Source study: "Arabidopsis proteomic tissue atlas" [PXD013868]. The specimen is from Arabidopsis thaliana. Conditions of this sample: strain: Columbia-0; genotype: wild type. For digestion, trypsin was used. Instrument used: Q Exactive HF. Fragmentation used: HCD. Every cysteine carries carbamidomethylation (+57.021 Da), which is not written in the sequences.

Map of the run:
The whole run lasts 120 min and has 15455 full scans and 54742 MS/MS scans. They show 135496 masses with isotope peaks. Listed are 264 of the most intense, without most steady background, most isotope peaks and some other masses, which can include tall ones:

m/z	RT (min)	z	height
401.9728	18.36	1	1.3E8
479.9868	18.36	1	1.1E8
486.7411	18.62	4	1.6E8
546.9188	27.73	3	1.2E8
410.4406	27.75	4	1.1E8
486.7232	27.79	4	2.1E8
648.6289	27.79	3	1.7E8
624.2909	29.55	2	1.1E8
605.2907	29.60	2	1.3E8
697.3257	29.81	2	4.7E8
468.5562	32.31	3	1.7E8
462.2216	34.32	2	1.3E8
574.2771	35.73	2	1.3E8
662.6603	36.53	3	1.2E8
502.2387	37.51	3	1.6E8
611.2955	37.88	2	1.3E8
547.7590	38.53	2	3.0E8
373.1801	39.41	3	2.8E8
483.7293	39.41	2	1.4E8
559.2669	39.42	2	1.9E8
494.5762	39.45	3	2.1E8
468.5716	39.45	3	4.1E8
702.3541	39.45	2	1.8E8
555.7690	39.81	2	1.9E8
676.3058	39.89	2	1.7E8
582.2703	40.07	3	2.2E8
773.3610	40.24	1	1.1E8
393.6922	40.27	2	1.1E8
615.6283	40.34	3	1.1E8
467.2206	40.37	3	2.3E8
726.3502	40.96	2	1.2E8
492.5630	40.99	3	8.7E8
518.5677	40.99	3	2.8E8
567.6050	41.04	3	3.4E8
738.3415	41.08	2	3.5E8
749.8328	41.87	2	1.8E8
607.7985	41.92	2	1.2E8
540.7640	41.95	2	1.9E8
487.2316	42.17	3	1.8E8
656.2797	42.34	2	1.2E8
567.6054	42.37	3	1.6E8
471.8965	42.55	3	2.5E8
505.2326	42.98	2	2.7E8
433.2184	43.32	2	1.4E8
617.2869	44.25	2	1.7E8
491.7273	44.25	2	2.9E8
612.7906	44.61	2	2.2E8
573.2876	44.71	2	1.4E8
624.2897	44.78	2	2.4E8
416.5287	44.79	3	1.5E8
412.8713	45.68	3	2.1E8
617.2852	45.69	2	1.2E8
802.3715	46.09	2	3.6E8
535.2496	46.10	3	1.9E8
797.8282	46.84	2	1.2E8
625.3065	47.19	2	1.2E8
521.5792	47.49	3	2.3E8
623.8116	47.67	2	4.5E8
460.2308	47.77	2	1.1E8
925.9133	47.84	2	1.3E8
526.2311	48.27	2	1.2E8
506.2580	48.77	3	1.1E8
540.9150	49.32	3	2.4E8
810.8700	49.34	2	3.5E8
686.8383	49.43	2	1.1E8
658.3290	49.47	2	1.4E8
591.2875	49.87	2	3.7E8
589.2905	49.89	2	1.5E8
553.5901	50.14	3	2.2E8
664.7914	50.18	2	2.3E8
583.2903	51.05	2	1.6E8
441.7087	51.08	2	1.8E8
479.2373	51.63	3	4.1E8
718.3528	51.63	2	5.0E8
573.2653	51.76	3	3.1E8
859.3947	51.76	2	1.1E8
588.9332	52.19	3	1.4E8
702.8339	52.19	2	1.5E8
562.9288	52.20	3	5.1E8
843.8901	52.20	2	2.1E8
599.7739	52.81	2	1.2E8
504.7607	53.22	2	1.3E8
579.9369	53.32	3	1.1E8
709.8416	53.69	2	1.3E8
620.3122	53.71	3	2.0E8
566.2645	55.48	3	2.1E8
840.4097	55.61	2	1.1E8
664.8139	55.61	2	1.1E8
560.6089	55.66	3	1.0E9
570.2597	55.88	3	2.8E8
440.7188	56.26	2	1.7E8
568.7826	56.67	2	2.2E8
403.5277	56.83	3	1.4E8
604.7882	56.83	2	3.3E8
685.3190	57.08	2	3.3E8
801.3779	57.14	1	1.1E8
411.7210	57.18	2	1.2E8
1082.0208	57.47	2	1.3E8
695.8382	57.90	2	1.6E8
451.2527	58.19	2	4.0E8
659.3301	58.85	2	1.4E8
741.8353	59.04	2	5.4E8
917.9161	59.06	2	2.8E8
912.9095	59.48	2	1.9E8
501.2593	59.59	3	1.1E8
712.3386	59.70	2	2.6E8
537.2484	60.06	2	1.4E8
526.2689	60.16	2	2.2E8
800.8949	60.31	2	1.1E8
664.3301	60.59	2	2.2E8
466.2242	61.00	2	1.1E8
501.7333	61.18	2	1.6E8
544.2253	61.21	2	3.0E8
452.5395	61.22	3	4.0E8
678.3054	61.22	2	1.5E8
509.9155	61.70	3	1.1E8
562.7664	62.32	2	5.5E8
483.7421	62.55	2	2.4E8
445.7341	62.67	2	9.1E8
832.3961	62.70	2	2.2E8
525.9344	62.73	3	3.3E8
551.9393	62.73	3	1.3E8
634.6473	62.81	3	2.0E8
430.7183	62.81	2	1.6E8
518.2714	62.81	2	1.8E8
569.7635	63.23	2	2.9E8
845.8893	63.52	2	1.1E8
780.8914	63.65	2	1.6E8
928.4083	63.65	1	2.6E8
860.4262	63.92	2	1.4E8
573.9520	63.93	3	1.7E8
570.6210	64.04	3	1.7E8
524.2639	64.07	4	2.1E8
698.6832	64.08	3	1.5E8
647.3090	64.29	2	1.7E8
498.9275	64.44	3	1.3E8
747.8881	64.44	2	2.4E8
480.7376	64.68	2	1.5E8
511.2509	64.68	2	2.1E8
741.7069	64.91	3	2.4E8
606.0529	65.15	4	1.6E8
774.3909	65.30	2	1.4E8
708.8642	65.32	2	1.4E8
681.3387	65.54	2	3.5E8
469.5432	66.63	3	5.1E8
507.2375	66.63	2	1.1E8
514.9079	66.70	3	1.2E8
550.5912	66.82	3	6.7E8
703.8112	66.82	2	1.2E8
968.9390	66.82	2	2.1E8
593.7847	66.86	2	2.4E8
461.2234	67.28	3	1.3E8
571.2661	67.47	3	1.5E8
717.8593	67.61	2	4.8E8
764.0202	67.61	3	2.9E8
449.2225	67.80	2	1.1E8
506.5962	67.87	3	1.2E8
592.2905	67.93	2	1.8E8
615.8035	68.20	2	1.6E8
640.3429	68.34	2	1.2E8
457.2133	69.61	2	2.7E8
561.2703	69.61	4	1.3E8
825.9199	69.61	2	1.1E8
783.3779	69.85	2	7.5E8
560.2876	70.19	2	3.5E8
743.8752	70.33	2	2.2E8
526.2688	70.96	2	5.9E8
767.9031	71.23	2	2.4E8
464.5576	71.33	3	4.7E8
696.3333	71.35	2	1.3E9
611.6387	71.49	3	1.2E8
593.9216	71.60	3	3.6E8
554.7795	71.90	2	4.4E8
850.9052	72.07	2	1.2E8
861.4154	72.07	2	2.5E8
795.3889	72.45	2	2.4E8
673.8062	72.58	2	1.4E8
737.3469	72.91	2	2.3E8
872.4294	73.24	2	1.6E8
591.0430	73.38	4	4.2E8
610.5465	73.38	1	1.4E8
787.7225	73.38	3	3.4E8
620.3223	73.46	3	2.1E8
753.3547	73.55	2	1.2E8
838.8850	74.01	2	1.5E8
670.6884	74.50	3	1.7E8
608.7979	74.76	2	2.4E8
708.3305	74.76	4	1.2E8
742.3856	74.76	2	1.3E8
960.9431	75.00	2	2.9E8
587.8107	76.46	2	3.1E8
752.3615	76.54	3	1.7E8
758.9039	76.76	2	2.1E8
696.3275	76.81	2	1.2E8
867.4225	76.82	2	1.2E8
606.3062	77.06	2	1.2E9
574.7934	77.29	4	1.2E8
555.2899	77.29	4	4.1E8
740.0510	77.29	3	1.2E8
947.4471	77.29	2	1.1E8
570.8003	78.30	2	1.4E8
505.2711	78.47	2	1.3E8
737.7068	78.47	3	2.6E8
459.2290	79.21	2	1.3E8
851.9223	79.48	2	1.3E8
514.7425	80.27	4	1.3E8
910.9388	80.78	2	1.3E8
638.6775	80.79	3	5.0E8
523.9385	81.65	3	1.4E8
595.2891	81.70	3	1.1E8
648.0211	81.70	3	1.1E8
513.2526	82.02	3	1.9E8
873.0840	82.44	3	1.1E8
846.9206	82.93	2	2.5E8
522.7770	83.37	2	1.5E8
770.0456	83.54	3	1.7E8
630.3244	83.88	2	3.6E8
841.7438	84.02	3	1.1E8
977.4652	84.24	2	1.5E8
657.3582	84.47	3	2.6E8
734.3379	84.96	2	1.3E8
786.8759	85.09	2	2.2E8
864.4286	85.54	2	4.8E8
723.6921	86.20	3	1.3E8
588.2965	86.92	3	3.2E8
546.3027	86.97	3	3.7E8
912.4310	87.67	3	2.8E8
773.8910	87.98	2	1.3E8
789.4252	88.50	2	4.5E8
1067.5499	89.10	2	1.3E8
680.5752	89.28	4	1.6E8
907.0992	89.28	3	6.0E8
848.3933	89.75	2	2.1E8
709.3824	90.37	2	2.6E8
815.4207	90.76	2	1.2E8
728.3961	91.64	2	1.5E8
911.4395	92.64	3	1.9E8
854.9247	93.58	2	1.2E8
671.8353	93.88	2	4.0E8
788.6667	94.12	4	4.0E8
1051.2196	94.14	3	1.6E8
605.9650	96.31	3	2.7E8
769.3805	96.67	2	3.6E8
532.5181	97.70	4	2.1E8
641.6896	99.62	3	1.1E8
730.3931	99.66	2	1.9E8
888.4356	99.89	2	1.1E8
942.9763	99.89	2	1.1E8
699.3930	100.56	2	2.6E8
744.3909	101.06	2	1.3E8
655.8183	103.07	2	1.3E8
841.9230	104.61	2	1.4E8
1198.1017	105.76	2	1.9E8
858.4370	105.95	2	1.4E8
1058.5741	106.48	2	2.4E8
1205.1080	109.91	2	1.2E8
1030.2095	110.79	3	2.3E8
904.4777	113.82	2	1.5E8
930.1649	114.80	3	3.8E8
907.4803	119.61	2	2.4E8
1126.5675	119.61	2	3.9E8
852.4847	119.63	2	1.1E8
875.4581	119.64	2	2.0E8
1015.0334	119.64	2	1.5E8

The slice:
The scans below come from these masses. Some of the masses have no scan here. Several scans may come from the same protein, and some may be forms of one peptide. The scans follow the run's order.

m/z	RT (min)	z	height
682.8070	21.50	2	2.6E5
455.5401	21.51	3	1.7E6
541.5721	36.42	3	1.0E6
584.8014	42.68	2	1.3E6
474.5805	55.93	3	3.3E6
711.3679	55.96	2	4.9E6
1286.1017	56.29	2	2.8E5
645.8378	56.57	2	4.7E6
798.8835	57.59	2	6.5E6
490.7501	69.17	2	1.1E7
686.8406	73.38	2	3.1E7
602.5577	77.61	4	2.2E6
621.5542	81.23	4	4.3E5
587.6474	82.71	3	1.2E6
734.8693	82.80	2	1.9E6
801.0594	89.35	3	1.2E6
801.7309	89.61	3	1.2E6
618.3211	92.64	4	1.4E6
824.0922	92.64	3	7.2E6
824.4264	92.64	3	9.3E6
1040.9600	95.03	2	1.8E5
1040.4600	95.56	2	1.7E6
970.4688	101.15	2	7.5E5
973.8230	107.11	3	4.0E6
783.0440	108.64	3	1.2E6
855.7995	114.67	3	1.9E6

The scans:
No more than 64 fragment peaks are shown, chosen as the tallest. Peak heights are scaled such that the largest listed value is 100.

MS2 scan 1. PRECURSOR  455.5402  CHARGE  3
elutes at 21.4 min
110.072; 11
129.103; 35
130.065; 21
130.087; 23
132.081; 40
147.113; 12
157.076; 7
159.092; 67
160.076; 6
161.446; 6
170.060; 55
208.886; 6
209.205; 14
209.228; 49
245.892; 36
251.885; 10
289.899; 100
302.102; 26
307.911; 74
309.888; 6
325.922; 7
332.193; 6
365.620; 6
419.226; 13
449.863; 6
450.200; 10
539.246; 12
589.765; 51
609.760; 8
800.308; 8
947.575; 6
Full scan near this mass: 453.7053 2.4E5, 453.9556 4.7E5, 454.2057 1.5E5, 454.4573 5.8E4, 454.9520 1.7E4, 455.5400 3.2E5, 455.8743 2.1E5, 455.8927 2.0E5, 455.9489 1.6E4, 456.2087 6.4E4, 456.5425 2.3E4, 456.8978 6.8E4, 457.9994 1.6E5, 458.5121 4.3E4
Fragment matches:
ion	m/z
y1 +K	147.11
y3 +GQ	332.19
y4 +S	419.23
y9++	539.25
y10++ +T	589.77
b10++	609.76
y1-H2O	129.10
y1-NH3	130.09
precursor-NH3+++	449.86
W immonium	159.09
Proposed sequence: WTEREDESGQK
Confidence in the match: 0.95
From: Monosaccharide-sensing protein 2 (MSSP2, Q8LPQ8)

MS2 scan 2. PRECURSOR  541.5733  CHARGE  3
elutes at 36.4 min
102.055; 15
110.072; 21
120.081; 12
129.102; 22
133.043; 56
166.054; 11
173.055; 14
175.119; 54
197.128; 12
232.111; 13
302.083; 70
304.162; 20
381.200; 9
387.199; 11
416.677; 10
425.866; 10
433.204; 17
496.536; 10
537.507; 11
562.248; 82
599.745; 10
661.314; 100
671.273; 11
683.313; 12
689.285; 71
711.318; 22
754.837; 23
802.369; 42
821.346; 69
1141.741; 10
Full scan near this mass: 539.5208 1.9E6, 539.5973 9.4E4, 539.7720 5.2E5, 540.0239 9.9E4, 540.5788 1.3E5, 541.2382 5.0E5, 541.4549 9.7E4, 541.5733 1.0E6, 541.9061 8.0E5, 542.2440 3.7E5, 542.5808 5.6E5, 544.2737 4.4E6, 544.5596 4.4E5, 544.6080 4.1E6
Fragment matches:
ion	m/z
y1 +R	175.12
y2 +E	304.16
y3 +E	433.20
y4 +E	562.25
y5 +V	661.31
y6 +C	821.35
y11++	711.32
y12++ +S	754.84
b6	689.29
b7 +I	802.37
b6-H2O	671.27
E immonium	102.06
C(cam) immonium	133.04
Proposed sequence: NSSRDEICVEEER
Confidence in the match: 0.99
From: Scarecrow-like protein 9 (SCL9, O80933)

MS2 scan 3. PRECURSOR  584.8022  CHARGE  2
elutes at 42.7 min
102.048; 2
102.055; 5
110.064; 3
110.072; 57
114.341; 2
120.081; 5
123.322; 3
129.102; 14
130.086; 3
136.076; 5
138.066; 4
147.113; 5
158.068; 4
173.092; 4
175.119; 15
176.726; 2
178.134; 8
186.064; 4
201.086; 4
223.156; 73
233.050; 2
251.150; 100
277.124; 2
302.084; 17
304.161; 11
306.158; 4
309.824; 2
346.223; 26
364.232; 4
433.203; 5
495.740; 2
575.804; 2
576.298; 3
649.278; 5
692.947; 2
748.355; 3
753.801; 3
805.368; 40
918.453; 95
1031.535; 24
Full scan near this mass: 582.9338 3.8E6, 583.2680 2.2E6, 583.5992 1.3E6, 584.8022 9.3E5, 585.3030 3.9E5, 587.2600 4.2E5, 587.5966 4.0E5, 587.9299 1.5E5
Fragment matches:
ion	m/z
y1 +R	175.12
y2 +E	304.16
y3 +E	433.20
y5 +TD	649.28
y7 +GV	805.37
y8 +L	918.45
y9 +L	1031.54
b2 +HL	251.15
b3 +L	364.23
b3-H2O	346.22
a2	223.16
E immonium	102.06
H immonium	110.07
Proposed sequence: HLLGVTDEER
Confidence in the match: 0.99
From: Presequence protease 1, chloroplastic/mitochondrial (PREP1, Q9LJL3)

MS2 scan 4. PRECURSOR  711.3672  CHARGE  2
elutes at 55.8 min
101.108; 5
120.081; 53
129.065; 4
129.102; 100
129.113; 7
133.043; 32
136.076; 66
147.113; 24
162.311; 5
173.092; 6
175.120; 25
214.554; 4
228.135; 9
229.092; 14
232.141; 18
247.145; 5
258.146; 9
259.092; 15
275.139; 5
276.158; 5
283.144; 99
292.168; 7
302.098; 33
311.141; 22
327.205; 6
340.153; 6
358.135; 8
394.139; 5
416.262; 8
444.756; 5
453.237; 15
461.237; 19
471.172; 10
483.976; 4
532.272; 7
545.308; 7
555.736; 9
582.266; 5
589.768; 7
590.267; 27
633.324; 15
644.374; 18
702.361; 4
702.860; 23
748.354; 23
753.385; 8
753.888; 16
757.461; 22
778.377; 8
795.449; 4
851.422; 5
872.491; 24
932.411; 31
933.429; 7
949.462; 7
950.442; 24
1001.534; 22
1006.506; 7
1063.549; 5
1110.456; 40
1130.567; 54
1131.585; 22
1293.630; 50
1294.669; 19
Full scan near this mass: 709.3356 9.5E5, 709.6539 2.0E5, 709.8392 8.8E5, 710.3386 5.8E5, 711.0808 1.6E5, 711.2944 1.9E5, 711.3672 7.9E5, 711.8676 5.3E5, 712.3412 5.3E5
Fragment matches:
ion	m/z
y1 +R	175.12
y3 +LQ	416.26
y4 +E	545.31
y5 +V	644.37
y6 +I	757.46
y7 +D	872.49
y8 +E	1001.53
y9 +E	1130.57
y10 +Y	1293.63
b2 +KY	292.17
b6	778.38
b2-NH3	275.14
a1	101.11
precursor-H2O++	702.36
precursor-NH3++	702.86
R immonium	129.11
Y immonium	136.08
Proposed sequence: KYEEDIVELQR
Confidence in the match: 0.99
From: DUF724 domain-containing protein 7 (DUF7, Q8H0V4)

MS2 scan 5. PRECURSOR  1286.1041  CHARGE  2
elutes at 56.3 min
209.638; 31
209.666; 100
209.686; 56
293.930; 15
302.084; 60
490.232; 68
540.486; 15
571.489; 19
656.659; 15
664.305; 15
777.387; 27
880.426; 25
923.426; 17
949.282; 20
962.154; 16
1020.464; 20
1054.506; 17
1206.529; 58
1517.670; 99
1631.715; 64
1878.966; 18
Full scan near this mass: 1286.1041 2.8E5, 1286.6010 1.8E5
Fragment matches:
ion	m/z
y4	490.23
y7 +SSI	777.39
y9 +QD	1020.46
y11 +GE	1206.53
y14 +PDV	1517.67
y15 +N	1631.72
b10	1054.51
Proposed sequence: LVENNGAEINPDVGEQDSSISNNR
Confidence in the match: 0.90
From: Protein HUA2-LIKE 1 (HULK1, Q9LEY4)

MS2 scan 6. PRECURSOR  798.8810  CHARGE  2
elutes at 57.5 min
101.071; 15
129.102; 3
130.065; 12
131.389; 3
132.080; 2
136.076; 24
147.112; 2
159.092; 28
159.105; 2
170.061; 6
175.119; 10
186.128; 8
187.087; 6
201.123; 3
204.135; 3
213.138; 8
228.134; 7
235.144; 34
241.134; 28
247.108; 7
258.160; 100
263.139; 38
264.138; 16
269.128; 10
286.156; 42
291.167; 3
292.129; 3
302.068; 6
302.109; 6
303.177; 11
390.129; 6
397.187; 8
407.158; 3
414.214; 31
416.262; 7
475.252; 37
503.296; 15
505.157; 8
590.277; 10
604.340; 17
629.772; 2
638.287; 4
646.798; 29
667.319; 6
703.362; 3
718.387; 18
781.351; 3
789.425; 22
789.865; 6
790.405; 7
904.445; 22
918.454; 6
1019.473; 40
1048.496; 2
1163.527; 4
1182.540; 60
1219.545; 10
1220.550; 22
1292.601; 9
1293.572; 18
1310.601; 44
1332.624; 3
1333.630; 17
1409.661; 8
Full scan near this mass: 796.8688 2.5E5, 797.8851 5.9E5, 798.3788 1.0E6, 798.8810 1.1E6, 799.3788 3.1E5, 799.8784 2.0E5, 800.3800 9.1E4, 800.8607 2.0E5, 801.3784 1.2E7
Fragment matches:
ion	m/z
y1 +R	175.12
y2 +Q	303.18
y3 +L	416.26
y4 +S	503.30
y5 +T	604.34
y6 +N	718.39
y7 +A	789.43
y8 +D	904.45
y9 +D	1019.47
y10 +Y	1182.54
y11 +Q	1310.60
y12 +V	1409.66
b2 +WV	286.16
b3 +Q	414.21
b11	1293.57
y11-H2O	1292.60
y11-H2O++	646.80
b3-NH3	397.19
a2	258.16
precursor-NH3++	789.87
internal SL	201.12
internal VQ	228.13
internal QY	292.13
internal QYD	407.16
Q immonium	101.07
Y immonium	136.08
W immonium	159.09
Proposed sequence: WVQYDDANTSLQR at M+1
Confidence in the match: 0.99
From: Ubiquitin carboxyl-terminal hydrolase 7 (UBP7, Q84WC6)

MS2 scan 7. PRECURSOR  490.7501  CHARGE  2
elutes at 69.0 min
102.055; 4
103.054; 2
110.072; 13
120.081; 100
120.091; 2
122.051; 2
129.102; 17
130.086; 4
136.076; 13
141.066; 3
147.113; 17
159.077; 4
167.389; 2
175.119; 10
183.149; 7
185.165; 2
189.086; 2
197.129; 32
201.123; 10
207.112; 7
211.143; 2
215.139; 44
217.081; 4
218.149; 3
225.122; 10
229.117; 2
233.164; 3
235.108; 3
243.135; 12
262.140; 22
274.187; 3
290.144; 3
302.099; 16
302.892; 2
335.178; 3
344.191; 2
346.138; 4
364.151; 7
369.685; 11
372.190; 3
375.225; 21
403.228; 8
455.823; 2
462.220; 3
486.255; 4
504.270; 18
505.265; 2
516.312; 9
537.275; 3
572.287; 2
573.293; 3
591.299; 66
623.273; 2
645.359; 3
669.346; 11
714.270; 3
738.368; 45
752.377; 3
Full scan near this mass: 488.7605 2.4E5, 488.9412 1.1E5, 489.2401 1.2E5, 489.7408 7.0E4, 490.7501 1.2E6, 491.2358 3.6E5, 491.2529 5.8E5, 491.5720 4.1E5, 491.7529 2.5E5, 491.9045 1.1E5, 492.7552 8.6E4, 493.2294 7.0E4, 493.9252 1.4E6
Fragment matches:
ion	m/z
y1 +K	147.11
y2 +D	262.14
y3 +L	375.23
y4 +E	504.27
y5 +S	591.30
y6 +F	738.37
y6++	369.69
b2 +EL	243.14
y1-H2O	129.10
y1-NH3	130.09
y4-H2O	486.26
y5-H2O	573.29
b2-H2O	225.12
b3-H2O	372.19
a1	102.06
a2	215.14
internal SE-CO	189.09
internal LD-CO	201.12
internal FS-CO	207.11
internal SE	217.08
internal LD	229.12
internal FS	235.11
internal FSE-H2O	346.14
internal FSE	364.15
F immonium	120.08
Proposed sequence: ELFSELDK
Confidence in the match: 0.99
From: Ubiquitin carboxyl-terminal hydrolase 7 (UBP7, Q84WC6)

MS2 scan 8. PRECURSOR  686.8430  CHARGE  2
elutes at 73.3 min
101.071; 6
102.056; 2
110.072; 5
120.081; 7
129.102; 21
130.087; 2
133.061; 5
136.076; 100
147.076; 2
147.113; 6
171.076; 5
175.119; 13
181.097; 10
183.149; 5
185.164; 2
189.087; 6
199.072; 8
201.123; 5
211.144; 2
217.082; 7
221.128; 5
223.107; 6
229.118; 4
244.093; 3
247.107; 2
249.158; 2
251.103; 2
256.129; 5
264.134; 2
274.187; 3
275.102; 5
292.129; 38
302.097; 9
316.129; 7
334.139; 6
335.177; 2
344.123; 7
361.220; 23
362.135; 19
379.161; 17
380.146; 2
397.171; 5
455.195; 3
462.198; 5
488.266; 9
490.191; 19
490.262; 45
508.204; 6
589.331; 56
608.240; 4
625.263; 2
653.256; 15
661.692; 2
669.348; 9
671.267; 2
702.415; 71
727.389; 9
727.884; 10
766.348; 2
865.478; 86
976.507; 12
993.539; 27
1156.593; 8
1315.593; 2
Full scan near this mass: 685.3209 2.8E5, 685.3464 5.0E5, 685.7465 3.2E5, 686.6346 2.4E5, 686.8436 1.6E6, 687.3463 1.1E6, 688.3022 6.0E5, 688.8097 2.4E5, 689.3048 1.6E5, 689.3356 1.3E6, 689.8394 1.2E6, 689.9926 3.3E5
Fragment matches:
ion	m/z
y1 +R	175.12
y2 +V	274.19
y3 +S	361.22
y4 +E	490.26
y5 +V	589.33
y6 +L	702.42
y7 +Y	865.48
y8 +Q	993.54
y9 +Y	1156.59
b2 +ES	217.08
b3 +Y	380.15
b4 +Q	508.20
b5 +Y	671.27
y8-NH3	976.51
y8-H2O++	488.27
b2-H2O	199.07
b3-H2O	362.14
b4-H2O	490.19
b5-H2O	653.26
b6-H2O	766.35
a1	102.06
a2	189.09
internal VE-CO	201.12
internal SY-CO	223.11
internal VE	229.12
internal SY	251.10
internal YQ-CO	264.13
internal YQ	292.13
internal SYQ	379.16
internal YQY	455.20
Q immonium	101.07
Y immonium	136.08
Proposed sequence: ESYQYLVESVR
Confidence in the match: 0.99
From: 2-methoxy-6-polyprenyl-1,4-benzoquinol methylase, mitochondrial (COQ5, Q9LVC8)

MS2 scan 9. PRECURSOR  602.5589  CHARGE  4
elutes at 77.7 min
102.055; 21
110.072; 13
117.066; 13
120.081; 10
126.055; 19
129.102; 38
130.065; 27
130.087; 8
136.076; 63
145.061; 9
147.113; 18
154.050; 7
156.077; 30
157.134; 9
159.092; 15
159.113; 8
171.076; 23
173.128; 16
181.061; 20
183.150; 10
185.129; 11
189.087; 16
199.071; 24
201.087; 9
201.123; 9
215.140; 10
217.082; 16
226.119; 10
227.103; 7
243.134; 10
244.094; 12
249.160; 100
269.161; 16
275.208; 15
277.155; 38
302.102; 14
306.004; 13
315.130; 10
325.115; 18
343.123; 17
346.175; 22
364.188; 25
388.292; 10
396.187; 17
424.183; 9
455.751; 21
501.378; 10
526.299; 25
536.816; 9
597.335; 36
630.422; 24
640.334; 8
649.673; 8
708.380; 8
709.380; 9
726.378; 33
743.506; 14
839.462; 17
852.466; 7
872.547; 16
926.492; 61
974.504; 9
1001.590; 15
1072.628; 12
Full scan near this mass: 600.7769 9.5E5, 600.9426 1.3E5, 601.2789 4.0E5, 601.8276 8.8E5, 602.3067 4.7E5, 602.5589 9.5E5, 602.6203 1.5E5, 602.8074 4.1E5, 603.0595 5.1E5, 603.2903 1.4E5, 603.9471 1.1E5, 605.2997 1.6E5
Fragment matches:
ion	m/z
y1 +K	147.11
y2 +K	275.21
y3 +L	388.29
y4 +I	501.38
y5 +E	630.42
y6 +I	743.51
y7 +E	872.55
y8 +E	1001.59
y9 +A	1072.63
y9++	536.82
y14++	852.47
y16+++ +NE	649.67
b2 +ES	217.08
y1-H2O	129.10
y1-NH3	130.09
b2-H2O	199.07
b4-H2O	343.12
a1	102.06
a2	189.09
W immonium	159.09
Proposed sequence: ESGSVNETKDWTAEEIEILKK at M+1
Confidence in the match: 0.90
Competing matches: ESGSVN(deam)ETKDWTAEEIEILKK, 0.10
From: Transcription factor MAMYB (MAMYB, Q9ASQ2)

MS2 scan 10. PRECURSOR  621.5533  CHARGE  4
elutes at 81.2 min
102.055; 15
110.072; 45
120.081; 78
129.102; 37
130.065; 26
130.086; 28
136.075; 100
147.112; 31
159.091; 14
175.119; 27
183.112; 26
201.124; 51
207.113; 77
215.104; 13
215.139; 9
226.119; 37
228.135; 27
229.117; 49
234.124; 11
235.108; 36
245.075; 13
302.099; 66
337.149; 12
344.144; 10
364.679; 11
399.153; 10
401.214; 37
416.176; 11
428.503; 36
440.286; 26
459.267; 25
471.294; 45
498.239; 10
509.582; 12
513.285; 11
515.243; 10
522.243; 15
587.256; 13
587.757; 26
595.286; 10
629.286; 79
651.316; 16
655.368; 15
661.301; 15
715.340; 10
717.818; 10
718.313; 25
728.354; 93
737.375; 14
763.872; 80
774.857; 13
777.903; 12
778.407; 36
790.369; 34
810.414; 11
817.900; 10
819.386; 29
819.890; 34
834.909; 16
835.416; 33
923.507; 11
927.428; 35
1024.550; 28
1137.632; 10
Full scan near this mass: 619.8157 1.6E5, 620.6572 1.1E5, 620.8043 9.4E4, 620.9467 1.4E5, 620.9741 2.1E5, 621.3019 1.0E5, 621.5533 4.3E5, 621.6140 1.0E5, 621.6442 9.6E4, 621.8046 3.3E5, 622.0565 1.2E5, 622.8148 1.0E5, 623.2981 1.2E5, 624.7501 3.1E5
Fragment matches:
ion	m/z
y1 +R	175.12
y4 +ING	459.27
y7 +SED	790.37
y8 +H	927.43
y11++ +FNL	651.32
y12++ +Q	715.34
y13++ +P	763.87
y13+++	509.58
b3 +HFM	416.18
b4 +V	515.24
b5 +N	629.29
b6 +V	728.35
b6++	364.68
y14-H2O++	819.39
internal PQFNLH	737.38
E immonium	102.06
H immonium	110.07
F immonium	120.08
y14-H2O++ isotope	819.89
Proposed sequence: HFMVNVVEPQFNLHSEDINGR at M+1
Confidence in the match: 0.99
From: Protein KINKY POLLEN (KIP, Q6IMT0)

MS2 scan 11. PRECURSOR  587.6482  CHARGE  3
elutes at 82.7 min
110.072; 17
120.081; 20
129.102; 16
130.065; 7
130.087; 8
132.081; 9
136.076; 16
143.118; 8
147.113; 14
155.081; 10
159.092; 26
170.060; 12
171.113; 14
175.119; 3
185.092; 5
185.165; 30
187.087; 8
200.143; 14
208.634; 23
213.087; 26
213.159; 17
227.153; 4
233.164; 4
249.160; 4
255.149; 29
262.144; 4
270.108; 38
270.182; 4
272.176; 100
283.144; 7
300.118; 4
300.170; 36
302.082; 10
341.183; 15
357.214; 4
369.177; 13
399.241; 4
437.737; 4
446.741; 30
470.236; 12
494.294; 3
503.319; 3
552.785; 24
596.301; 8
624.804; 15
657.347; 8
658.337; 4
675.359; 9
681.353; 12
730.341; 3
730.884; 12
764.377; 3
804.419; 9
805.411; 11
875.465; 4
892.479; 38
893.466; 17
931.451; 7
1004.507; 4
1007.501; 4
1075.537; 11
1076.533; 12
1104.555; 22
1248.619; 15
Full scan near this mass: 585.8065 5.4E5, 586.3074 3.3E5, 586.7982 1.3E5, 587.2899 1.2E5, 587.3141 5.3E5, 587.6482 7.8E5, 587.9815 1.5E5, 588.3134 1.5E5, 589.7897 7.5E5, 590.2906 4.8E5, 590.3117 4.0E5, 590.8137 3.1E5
Fragment matches:
ion	m/z
y1 +K	147.11
y2 +D	262.14
y4 +KL	503.32
y7 +PYE	892.48
y7++	446.74
y8 +D	1007.50
y9 +P	1104.56
y9++	552.79
y10++ +S	596.30
y11 +G	1248.62
y11++	624.80
y12++ +L	681.35
y13++ +V	730.88
b2 +WI	300.17
b3 +V	399.24
y1-H2O	129.10
y1-NH3	130.09
y3-H2O	357.21
y7-NH3	875.47
y7-H2O++	437.74
a2	272.18
internal LG-CO	143.12
internal LG	171.11
internal SP	185.09
internal IV-CO	185.17
internal PD	213.09
internal IV	213.16
internal VLG	270.18
internal SPD	300.12
internal PDPYEK	730.34
Y immonium	136.08
W immonium	159.09
Proposed sequence: WIVLGSPDPYEKLDK at M+1
Confidence in the match: 0.99
From: Protein KINKY POLLEN (KIP, Q6IMT0)

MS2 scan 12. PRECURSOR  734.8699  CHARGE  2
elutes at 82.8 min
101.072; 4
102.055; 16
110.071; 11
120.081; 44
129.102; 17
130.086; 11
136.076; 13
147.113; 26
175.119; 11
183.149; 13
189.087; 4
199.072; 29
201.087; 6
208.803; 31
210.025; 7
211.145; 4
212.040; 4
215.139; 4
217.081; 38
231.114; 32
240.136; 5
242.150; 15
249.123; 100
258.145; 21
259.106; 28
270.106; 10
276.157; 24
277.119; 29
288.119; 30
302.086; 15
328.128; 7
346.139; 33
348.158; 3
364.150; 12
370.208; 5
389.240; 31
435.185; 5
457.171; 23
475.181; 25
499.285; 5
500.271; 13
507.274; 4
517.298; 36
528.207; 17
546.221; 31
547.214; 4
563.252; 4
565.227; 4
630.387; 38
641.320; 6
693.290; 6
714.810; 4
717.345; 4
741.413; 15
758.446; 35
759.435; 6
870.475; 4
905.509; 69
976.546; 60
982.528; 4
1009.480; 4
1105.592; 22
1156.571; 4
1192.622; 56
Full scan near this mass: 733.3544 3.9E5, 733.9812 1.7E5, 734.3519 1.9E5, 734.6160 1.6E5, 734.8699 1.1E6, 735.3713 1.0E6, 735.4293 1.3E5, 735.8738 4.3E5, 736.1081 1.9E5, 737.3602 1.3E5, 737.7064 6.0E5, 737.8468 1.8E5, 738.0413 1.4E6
Fragment matches:
ion	m/z
y1 +K	147.11
y2 +E	276.16
y3 +I	389.24
y4 +Q	517.30
y5 +L	630.39
y6 +Q	758.45
y7 +F	905.51
y8 +A	976.55
y9 +E	1105.59
y10 +S	1192.62
b2 +EF	277.12
b3 +S	364.15
y1-H2O	129.10
y1-NH3	130.09
y2-H2O	258.15
y4-H2O	499.29
y4-NH3	500.27
y6-NH3	741.41
b2-H2O	259.11
b3-H2O	346.14
b4-H2O	475.18
b5-H2O	546.22
b6-H2O	693.29
a1	102.06
a2	249.12
internal SE-CO	189.09
internal SE-H2O	199.07
internal EA	201.09
internal SE	217.08
internal QL	242.15
internal SEA-H2O	270.11
internal SEA	288.12
internal EAF	348.16
internal QLQ	370.21
internal FSEA	435.19
Q immonium	101.07
F immonium	120.08
Proposed sequence: EFSEAFQLQIEK
Confidence in the match: 0.99
From: Octanoyltransferase LIP2p, chloroplastic (LIP2P, Q948J9)

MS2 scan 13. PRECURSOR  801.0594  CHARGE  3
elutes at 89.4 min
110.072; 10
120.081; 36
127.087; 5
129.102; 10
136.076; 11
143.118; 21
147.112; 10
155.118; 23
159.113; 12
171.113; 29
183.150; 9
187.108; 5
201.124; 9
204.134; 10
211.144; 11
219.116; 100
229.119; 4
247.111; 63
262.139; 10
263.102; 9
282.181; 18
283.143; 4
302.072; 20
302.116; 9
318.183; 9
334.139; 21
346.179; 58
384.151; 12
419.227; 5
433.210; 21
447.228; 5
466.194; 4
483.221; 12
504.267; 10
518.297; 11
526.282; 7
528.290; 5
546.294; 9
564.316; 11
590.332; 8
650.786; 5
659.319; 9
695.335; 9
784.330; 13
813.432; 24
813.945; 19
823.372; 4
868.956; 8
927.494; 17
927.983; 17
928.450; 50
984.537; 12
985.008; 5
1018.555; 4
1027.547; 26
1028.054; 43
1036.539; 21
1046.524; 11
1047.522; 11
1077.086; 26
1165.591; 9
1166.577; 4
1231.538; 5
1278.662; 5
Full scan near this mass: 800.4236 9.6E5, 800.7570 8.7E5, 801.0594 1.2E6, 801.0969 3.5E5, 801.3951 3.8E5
Fragment matches:
ion	m/z
y1 +K	147.11
y2 +G	204.13
y9++	483.22
y11 +HE	1231.54
y15++	823.37
y17++ +PI	928.45
y18++ +L	985.01
y19+++ +D	695.34
b2 +VA	171.11
b3 +F	318.18
b4 +D	433.21
b5 +L	546.29
y1-H2O	129.10
y2-NH3	187.11
b5-H2O	528.29
a2	143.12
a5	518.30
internal AFD	334.14
H immonium	110.07
F immonium	120.08
Proposed sequence: VAFDLPIVTDVHESSQCEAVGK
Confidence in the match: 0.90
From: 2-dehydro-3-deoxyphosphooctonate aldolase 2 (KDSA2, Q6NQL4)

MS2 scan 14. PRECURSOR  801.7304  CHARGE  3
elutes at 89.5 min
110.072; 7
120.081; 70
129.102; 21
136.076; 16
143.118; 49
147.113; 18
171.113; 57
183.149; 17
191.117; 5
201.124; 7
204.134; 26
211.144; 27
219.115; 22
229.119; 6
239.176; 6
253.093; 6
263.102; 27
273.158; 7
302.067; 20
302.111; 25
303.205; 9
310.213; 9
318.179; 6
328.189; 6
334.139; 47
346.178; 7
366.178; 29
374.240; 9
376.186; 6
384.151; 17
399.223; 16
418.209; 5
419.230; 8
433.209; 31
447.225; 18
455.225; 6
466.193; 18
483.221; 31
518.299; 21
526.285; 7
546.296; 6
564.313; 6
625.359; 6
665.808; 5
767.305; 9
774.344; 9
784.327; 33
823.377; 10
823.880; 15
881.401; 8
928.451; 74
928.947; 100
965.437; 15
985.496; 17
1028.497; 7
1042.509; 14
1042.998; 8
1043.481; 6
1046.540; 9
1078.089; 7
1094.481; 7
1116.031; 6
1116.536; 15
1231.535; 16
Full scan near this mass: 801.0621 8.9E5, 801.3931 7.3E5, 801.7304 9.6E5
Fragment matches:
ion	m/z
y1 +K	147.11
y2 +G	204.13
y3 +V	303.21
y4 +A	374.24
y9	965.44
y9++	483.22
y10 +E	1094.48
y11 +H	1231.54
y12++ +V	665.81
y15++ +VTD	823.38
y17++ +PI	928.45
y19++ +DL	1042.51
y20++ +F	1116.03
b2 +VA	171.11
b3 +F	318.18
b4 +D	433.21
b5 +L	546.30
y1-H2O	129.10
y7-NH3	774.34
a2	143.12
a5	518.30
internal LP-CO	183.15
internal AF-CO	191.12
internal VT	201.12
internal LP	211.14
internal AF	219.12
internal DL	229.12
internal FD	263.10
internal PIV	310.21
internal AFD	334.14
internal VHE	366.18
internal FDL	376.19
internal AFDL	447.23
internal PIVTD	526.29
internal PIVTDV	625.36
H immonium	110.07
F immonium	120.08
y15++ isotope	823.88
y17++ isotope	928.95
y20++ isotope	1116.54
Proposed sequence: VAFDLPIVTDVHESSQCEAVGK at M+2
Confidence in the match: 0.99
From: 2-dehydro-3-deoxyphosphooctonate aldolase 2 (KDSA2, Q6NQL4)

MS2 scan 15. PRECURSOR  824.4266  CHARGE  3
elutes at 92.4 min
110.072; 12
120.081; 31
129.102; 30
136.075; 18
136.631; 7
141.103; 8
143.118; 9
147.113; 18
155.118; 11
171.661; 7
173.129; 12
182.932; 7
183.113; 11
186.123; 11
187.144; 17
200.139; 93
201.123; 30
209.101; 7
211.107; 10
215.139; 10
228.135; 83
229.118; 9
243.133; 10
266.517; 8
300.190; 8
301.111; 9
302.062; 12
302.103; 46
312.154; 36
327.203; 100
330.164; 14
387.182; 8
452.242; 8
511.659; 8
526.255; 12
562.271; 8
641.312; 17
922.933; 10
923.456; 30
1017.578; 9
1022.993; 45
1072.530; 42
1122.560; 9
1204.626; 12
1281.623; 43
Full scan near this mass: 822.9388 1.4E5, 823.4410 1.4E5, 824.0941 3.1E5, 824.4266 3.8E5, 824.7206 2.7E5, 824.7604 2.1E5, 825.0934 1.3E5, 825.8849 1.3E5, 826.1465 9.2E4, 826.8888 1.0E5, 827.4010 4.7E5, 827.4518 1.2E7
Fragment matches:
ion	m/z
y1 +K	147.11
y4 +ESY	526.26
y11	1281.62
y11++	641.31
y16++	922.93
y18++ +TV	1022.99
y19++ +V	1072.53
b2 +NL	228.14
b3 +V	327.20
y1-H2O	129.10
b2-NH3	211.11
a2	200.14
internal VT-CO	173.13
internal VT-H2O	183.11
internal VT	201.12
internal VVT	300.19
H immonium	110.07
F immonium	120.08
Y immonium	136.08
Proposed sequence: NLVVTVTDFSLPLHHGVDESYK at M+1
Confidence in the match: 0.90
From: Beta-hexosaminidase 2 (HEXO2, Q9SYK0)

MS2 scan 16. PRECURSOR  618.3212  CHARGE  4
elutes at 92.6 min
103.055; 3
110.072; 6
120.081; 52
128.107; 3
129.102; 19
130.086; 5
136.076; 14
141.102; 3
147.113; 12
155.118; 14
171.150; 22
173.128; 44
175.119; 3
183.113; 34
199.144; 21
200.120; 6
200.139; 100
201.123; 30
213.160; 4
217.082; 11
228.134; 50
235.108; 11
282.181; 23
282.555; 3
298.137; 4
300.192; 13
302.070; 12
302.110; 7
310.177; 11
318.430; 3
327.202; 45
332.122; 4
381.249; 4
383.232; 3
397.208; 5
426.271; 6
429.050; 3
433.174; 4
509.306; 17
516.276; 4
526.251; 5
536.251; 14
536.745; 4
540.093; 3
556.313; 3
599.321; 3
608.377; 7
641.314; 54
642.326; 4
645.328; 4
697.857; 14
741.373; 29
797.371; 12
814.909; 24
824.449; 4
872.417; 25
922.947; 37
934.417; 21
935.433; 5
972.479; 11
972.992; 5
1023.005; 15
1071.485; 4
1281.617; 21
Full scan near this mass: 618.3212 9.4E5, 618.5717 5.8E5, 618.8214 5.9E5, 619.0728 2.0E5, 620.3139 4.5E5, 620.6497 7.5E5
Fragment matches:
ion	m/z
y1 +K	147.11
y2 +Y	310.18
y3 +S	397.21
y4 +E	526.25
y7 +GVD	797.37
y8 +H	934.42
y9 +H	1071.49
y9++	536.25
y11 +PL	1281.62
y11++	641.31
y12++ +L	697.86
y13++ +S	741.37
y14++ +F	814.91
y15++ +D	872.42
y16++ +T	922.95
y17++ +V	972.48
y18++ +T	1023.01
b2 +NL	228.13
b3 +V	327.20
b4 +V	426.27
y1-H2O	129.10
y1-NH3	130.09
b5-H2O	509.31
b6-H2O	608.38
b8-H2O	824.45
a2	200.14
internal VV-CO	171.15
internal VT-CO	173.13
internal VT-H2O	183.11
internal VV	199.14
internal VT	201.12
internal LV	213.16
internal TD	217.08
internal FS	235.11
internal VVT-H2O	282.18
internal VVT	300.19
H immonium	110.07
F immonium	120.08
Y immonium	136.08
Proposed sequence: NLVVTVTDFSLPLHHGVDESYK
Confidence in the match: 0.99
From: Beta-hexosaminidase 2 (HEXO2, Q9SYK0)

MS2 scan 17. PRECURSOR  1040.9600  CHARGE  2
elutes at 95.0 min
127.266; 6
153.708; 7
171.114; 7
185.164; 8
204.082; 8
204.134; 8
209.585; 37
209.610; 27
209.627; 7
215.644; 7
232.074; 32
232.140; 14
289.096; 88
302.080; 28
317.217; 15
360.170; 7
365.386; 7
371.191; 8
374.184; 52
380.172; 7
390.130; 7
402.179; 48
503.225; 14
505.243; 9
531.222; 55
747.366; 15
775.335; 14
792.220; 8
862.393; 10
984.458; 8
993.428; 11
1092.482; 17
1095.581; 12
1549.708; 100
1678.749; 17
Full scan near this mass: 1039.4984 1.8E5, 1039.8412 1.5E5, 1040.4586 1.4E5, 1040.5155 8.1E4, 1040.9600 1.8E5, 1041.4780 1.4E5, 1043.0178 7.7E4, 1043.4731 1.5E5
Fragment matches:
ion	m/z
y2 +GR	232.14
y5 +GTD	505.24
y7 +LE	747.37
y8 +D	862.39
y9 +M	993.43
y10 +V	1092.48
y14	1549.71
y15 +E	1678.75
b2 +CA	232.07
b3 +G	289.10
b4 +I	402.18
b5 +E	531.22
a2	204.08
a4	374.18
a5	503.23
internal GI	171.11
internal AGIE	371.19
Proposed sequence: CAGIEPCTVVMDLEGTDGR at M+1
Confidence in the match: 0.99
From: Protein ROOT HAIR DEFECTIVE 3 (RHD3, P93042)

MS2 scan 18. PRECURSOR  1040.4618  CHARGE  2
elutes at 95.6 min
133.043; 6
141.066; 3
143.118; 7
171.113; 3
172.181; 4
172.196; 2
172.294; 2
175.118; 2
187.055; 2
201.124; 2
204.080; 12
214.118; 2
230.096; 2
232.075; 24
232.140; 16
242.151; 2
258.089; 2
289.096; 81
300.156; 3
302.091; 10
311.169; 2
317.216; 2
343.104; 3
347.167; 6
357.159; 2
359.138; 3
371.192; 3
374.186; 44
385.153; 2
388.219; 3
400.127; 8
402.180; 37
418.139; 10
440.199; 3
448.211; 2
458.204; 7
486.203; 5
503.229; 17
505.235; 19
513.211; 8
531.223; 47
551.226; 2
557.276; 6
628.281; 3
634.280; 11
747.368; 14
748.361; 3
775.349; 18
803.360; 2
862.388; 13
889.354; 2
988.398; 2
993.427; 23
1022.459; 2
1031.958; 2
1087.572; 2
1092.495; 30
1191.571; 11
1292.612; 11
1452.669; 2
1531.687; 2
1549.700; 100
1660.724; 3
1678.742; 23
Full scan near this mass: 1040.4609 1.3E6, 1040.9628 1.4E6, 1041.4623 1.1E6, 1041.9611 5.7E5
Fragment matches:
ion	m/z
y1 +R	175.12
y2 +G	232.14
y3 +D	347.17
y4 +T	448.21
y5 +G	505.24
y6 +E	634.28
y7 +L	747.37
y8 +D	862.39
y9 +M	993.43
y10 +V	1092.50
y11 +V	1191.57
y12 +T	1292.61
y14 +PC	1549.70
y14++	775.35
y15 +E	1678.74
b2 +CA	232.08
b3 +G	289.10
b4 +I	402.18
b5 +E	531.22
b6 +P	628.28
b8 +CT	889.35
y14-H2O	1531.69
y15-H2O	1660.72
b5-H2O	513.21
a1	133.04
a2	204.08
a4	374.19
a5	503.23
precursor-NH3++	1031.96
internal GI-CO	143.12
internal GI	171.11
internal TV	201.12
internal PC-CO	230.10
internal AGI	242.15
internal PC	258.09
internal GIE	300.16
internal PCT	359.14
internal AGIE	371.19
internal PCTV	458.20
internal PCTVV	557.28
Proposed sequence: CAGIEPCTVVMDLEGTDGR
Confidence in the match: 0.99
From: Protein ROOT HAIR DEFECTIVE 3 (RHD3, P93042)

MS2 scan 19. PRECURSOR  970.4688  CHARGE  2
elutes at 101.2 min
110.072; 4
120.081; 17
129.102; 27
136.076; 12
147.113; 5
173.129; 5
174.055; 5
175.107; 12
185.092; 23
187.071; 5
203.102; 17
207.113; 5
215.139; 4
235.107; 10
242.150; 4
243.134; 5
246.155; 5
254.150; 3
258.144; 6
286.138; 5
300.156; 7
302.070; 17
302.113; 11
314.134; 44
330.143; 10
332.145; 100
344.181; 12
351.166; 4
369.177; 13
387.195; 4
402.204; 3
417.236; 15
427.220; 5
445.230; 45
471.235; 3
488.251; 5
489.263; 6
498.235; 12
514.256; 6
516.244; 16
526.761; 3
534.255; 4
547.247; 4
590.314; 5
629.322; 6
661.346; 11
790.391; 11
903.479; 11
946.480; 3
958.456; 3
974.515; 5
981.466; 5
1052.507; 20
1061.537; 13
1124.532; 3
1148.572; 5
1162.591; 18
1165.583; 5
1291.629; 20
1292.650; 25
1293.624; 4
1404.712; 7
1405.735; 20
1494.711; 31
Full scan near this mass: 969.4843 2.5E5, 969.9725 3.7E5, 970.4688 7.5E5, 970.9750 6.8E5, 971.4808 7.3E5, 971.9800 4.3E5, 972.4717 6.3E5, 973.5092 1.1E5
Fragment matches: -
Proposed sequence: no confident match
Some peaks fit a peptide that may have been co-isolated: EGLSFLETSALEATNVEK, 2+, precursor 969.49. Ions: y1 147.11, b2 187.07, b3 300.16, b5 534.26, y5 590.31, y7 790.39, y8 903.48, y9 974.52, y11 1162.59

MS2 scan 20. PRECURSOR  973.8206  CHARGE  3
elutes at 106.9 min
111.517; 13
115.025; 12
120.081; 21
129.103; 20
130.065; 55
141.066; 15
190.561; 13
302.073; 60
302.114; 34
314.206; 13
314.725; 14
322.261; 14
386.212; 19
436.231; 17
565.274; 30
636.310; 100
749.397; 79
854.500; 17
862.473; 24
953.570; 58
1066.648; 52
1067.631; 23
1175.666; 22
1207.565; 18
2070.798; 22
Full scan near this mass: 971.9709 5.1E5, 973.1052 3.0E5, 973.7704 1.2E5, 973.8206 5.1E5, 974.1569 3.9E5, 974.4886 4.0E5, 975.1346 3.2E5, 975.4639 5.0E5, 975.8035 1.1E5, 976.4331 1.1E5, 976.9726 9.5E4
Fragment matches:
ion	m/z
y3 +NFR	436.23
y4 +E	565.27
y5 +A	636.31
y6 +L	749.40
y7 +L	862.47
b8	854.50
b9 +V	953.57
b10 +I	1066.65
F immonium	120.08
Proposed sequence: KLDLDGLVVIGGDDSNTNACLLAENFR
Confidence in the match: 0.90
From: Pyrophosphate--fructose 6-phosphate 1-phosphotransferase subunit beta 1 (PFP-BETA1, Q8W4M5)

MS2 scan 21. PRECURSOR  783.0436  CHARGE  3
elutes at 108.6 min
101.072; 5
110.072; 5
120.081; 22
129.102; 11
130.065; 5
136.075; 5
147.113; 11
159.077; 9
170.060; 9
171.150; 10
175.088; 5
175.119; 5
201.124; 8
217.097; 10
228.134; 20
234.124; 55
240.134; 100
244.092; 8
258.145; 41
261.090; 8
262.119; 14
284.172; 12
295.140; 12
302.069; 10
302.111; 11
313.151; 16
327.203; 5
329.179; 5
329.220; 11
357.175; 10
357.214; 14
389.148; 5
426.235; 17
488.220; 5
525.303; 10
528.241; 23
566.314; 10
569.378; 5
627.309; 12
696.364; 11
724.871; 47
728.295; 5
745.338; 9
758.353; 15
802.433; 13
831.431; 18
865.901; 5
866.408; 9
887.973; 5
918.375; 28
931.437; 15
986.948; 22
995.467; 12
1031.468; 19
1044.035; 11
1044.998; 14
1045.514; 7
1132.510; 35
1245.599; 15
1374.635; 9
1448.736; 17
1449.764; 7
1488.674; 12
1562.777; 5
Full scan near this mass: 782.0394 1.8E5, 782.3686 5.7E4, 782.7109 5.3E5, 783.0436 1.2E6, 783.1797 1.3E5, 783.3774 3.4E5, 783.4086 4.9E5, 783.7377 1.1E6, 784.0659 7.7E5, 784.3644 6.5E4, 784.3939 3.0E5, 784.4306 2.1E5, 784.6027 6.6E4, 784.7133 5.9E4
Fragment matches:
ion	m/z
y1 +K	147.11
y2 +H	284.17
y4 +DE	528.24
y5 +V	627.31
y6 +M	758.35
y7 +C	918.38
y8 +L	1031.47
y9 +T	1132.51
y10 +L	1245.60
y11 +E	1374.64
y12 +N	1488.67
y14++ +EL	865.90
y15++ +M	931.44
y16++ +Q	995.47
y17++ +V	1045.00
b2 +GT	159.08
b3 +V	258.15
b4 +V	357.21
y1-H2O	129.10
y16-NH3++	986.95
b3-H2O	240.13
a4	329.22
internal TV	201.12
internal VQ	228.13
internal NE	244.09
internal ME	261.09
internal VVQ	327.20
internal ELN	357.18
internal QME	389.15
internal VQME	488.22
Q immonium	101.07
H immonium	110.07
y14++ isotope	866.41
Proposed sequence: GTVVQMELNELTLCMVDEHK at M+1
Confidence in the match: 0.99
From: Protein KINKY POLLEN (KIP, Q6IMT0)

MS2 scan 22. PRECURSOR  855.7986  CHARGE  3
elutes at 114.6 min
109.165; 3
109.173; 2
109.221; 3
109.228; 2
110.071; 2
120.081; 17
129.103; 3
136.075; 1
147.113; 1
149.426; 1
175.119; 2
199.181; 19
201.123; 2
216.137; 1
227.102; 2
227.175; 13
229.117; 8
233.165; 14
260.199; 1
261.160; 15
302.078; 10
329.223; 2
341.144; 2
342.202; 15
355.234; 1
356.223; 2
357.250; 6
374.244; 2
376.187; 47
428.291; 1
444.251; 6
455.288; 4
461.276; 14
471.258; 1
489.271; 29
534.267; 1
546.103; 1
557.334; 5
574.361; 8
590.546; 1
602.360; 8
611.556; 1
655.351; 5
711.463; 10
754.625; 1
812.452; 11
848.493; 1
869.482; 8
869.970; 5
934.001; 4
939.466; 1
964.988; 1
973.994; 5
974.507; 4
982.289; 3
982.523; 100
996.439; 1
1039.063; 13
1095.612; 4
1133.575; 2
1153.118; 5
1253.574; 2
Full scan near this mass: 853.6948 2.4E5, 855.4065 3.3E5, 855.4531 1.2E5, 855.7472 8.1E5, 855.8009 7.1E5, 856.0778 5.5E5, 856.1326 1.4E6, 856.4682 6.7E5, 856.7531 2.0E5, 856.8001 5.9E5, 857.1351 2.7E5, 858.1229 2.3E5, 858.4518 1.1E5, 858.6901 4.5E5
Fragment matches:
ion	m/z
y1 +R	175.12
y6	711.46
y15++	812.45
y16++ +N	869.48
y17++ +E	934.00
y18++ +P	982.52
y19++ +L	1039.06
y20++ +L	1095.61
y21++ +D	1153.12
b2 +FL	261.16
b3 +D	376.19
b4 +L	489.27
b5 +L	602.36
b4-H2O	471.26
a2	233.17
a4	461.28
a5	574.36
internal LL-CO	199.18
internal VT	201.12
internal PE	227.10
internal LL	227.18
internal LD	229.12
internal PEN	341.14
internal LDL	342.20
internal LDLL	455.29
F immonium	120.08
Proposed sequence: FLDLLPENPSGGLVTWDGRLPLR
Confidence in the match: 0.90
From: Presequence protease 1, chloroplastic/mitochondrial (PREP1, Q9LJL3)

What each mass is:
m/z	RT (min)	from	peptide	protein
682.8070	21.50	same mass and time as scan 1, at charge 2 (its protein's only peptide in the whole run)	WTEREDESGQK	MSSP2 (rests on one peptide)
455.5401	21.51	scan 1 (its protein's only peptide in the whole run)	WTEREDESGQK	MSSP2 (rests on one peptide)
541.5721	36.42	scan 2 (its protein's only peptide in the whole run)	NSSRDEICVEEER	SCL9 (rests on one peptide)
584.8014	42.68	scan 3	HLLGVTDEER	PREP1
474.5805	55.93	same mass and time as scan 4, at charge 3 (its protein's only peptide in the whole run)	KYEEDIVELQR	DUF7 (rests on one peptide)
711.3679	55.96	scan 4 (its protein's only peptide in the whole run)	KYEEDIVELQR	DUF7 (rests on one peptide)
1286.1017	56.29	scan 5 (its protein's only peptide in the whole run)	LVENNGAEINPDVGEQDSSISNNR	HULK1 (rests on one peptide)
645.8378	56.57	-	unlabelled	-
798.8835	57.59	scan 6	WVQYDDANTSLQR at M+1	UBP7
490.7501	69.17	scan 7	ELFSELDK	UBP7
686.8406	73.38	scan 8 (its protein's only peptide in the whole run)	ESYQYLVESVR	COQ5 (rests on one peptide)
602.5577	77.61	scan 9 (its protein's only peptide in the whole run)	ESGSVNETKDWTAEEIEILKK at M+1	MAMYB (rests on one peptide)
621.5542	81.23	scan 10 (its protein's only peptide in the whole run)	HFMVNVVEPQFNLHSEDINGR at M+1	KIP (rests on one peptide)
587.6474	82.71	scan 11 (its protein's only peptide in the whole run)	WIVLGSPDPYEKLDK at M+1	KIP (rests on one peptide)
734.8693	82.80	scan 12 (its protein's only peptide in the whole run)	EFSEAFQLQIEK	LIP2P (rests on one peptide)
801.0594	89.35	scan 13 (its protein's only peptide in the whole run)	VAFDLPIVTDVHESSQCEAVGK	KDSA2 (rests on one peptide)
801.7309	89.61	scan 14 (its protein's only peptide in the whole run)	VAFDLPIVTDVHESSQCEAVGK at M+2	KDSA2 (rests on one peptide)
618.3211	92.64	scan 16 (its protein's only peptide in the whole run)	NLVVTVTDFSLPLHHGVDESYK	HEXO2 (rests on one peptide)
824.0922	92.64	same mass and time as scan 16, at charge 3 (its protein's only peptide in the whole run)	NLVVTVTDFSLPLHHGVDESYK	HEXO2 (rests on one peptide)
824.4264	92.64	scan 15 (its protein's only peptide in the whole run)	NLVVTVTDFSLPLHHGVDESYK at M+1	HEXO2 (rests on one peptide)
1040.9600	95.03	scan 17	CAGIEPCTVVMDLEGTDGR at M+1	RHD3
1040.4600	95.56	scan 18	CAGIEPCTVVMDLEGTDGR	RHD3
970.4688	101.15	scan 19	unlabelled	-
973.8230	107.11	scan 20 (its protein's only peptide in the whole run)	KLDLDGLVVIGGDDSNTNACLLAENFR	PFP-BETA1 (rests on one peptide)
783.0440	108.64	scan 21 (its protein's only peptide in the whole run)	GTVVQMELNELTLCMVDEHK at M+1	KIP (rests on one peptide)
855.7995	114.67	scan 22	FLDLLPENPSGGLVTWDGRLPLR	PREP1

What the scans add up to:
- Scans 3 and 22: 2 peptides of Presequence protease 1, chloroplastic/mitochondrial (PREP1, Q9LJL3). These scans cover residues 864-886 and 1014-1023 of its 1080 residues.
- Scans 6 and 7: 2 peptides of Ubiquitin carboxyl-terminal hydrolase 7 (UBP7, Q84WC6). These scans cover residues 156-163 and 437-449 of its 477 residues.
- Scans 10, 11 and 21: 3 peptides of Protein KINKY POLLEN (KIP, Q6IMT0). These scans cover residues 490-509, 1291-1305 and 1801-1821 of its 2587 residues.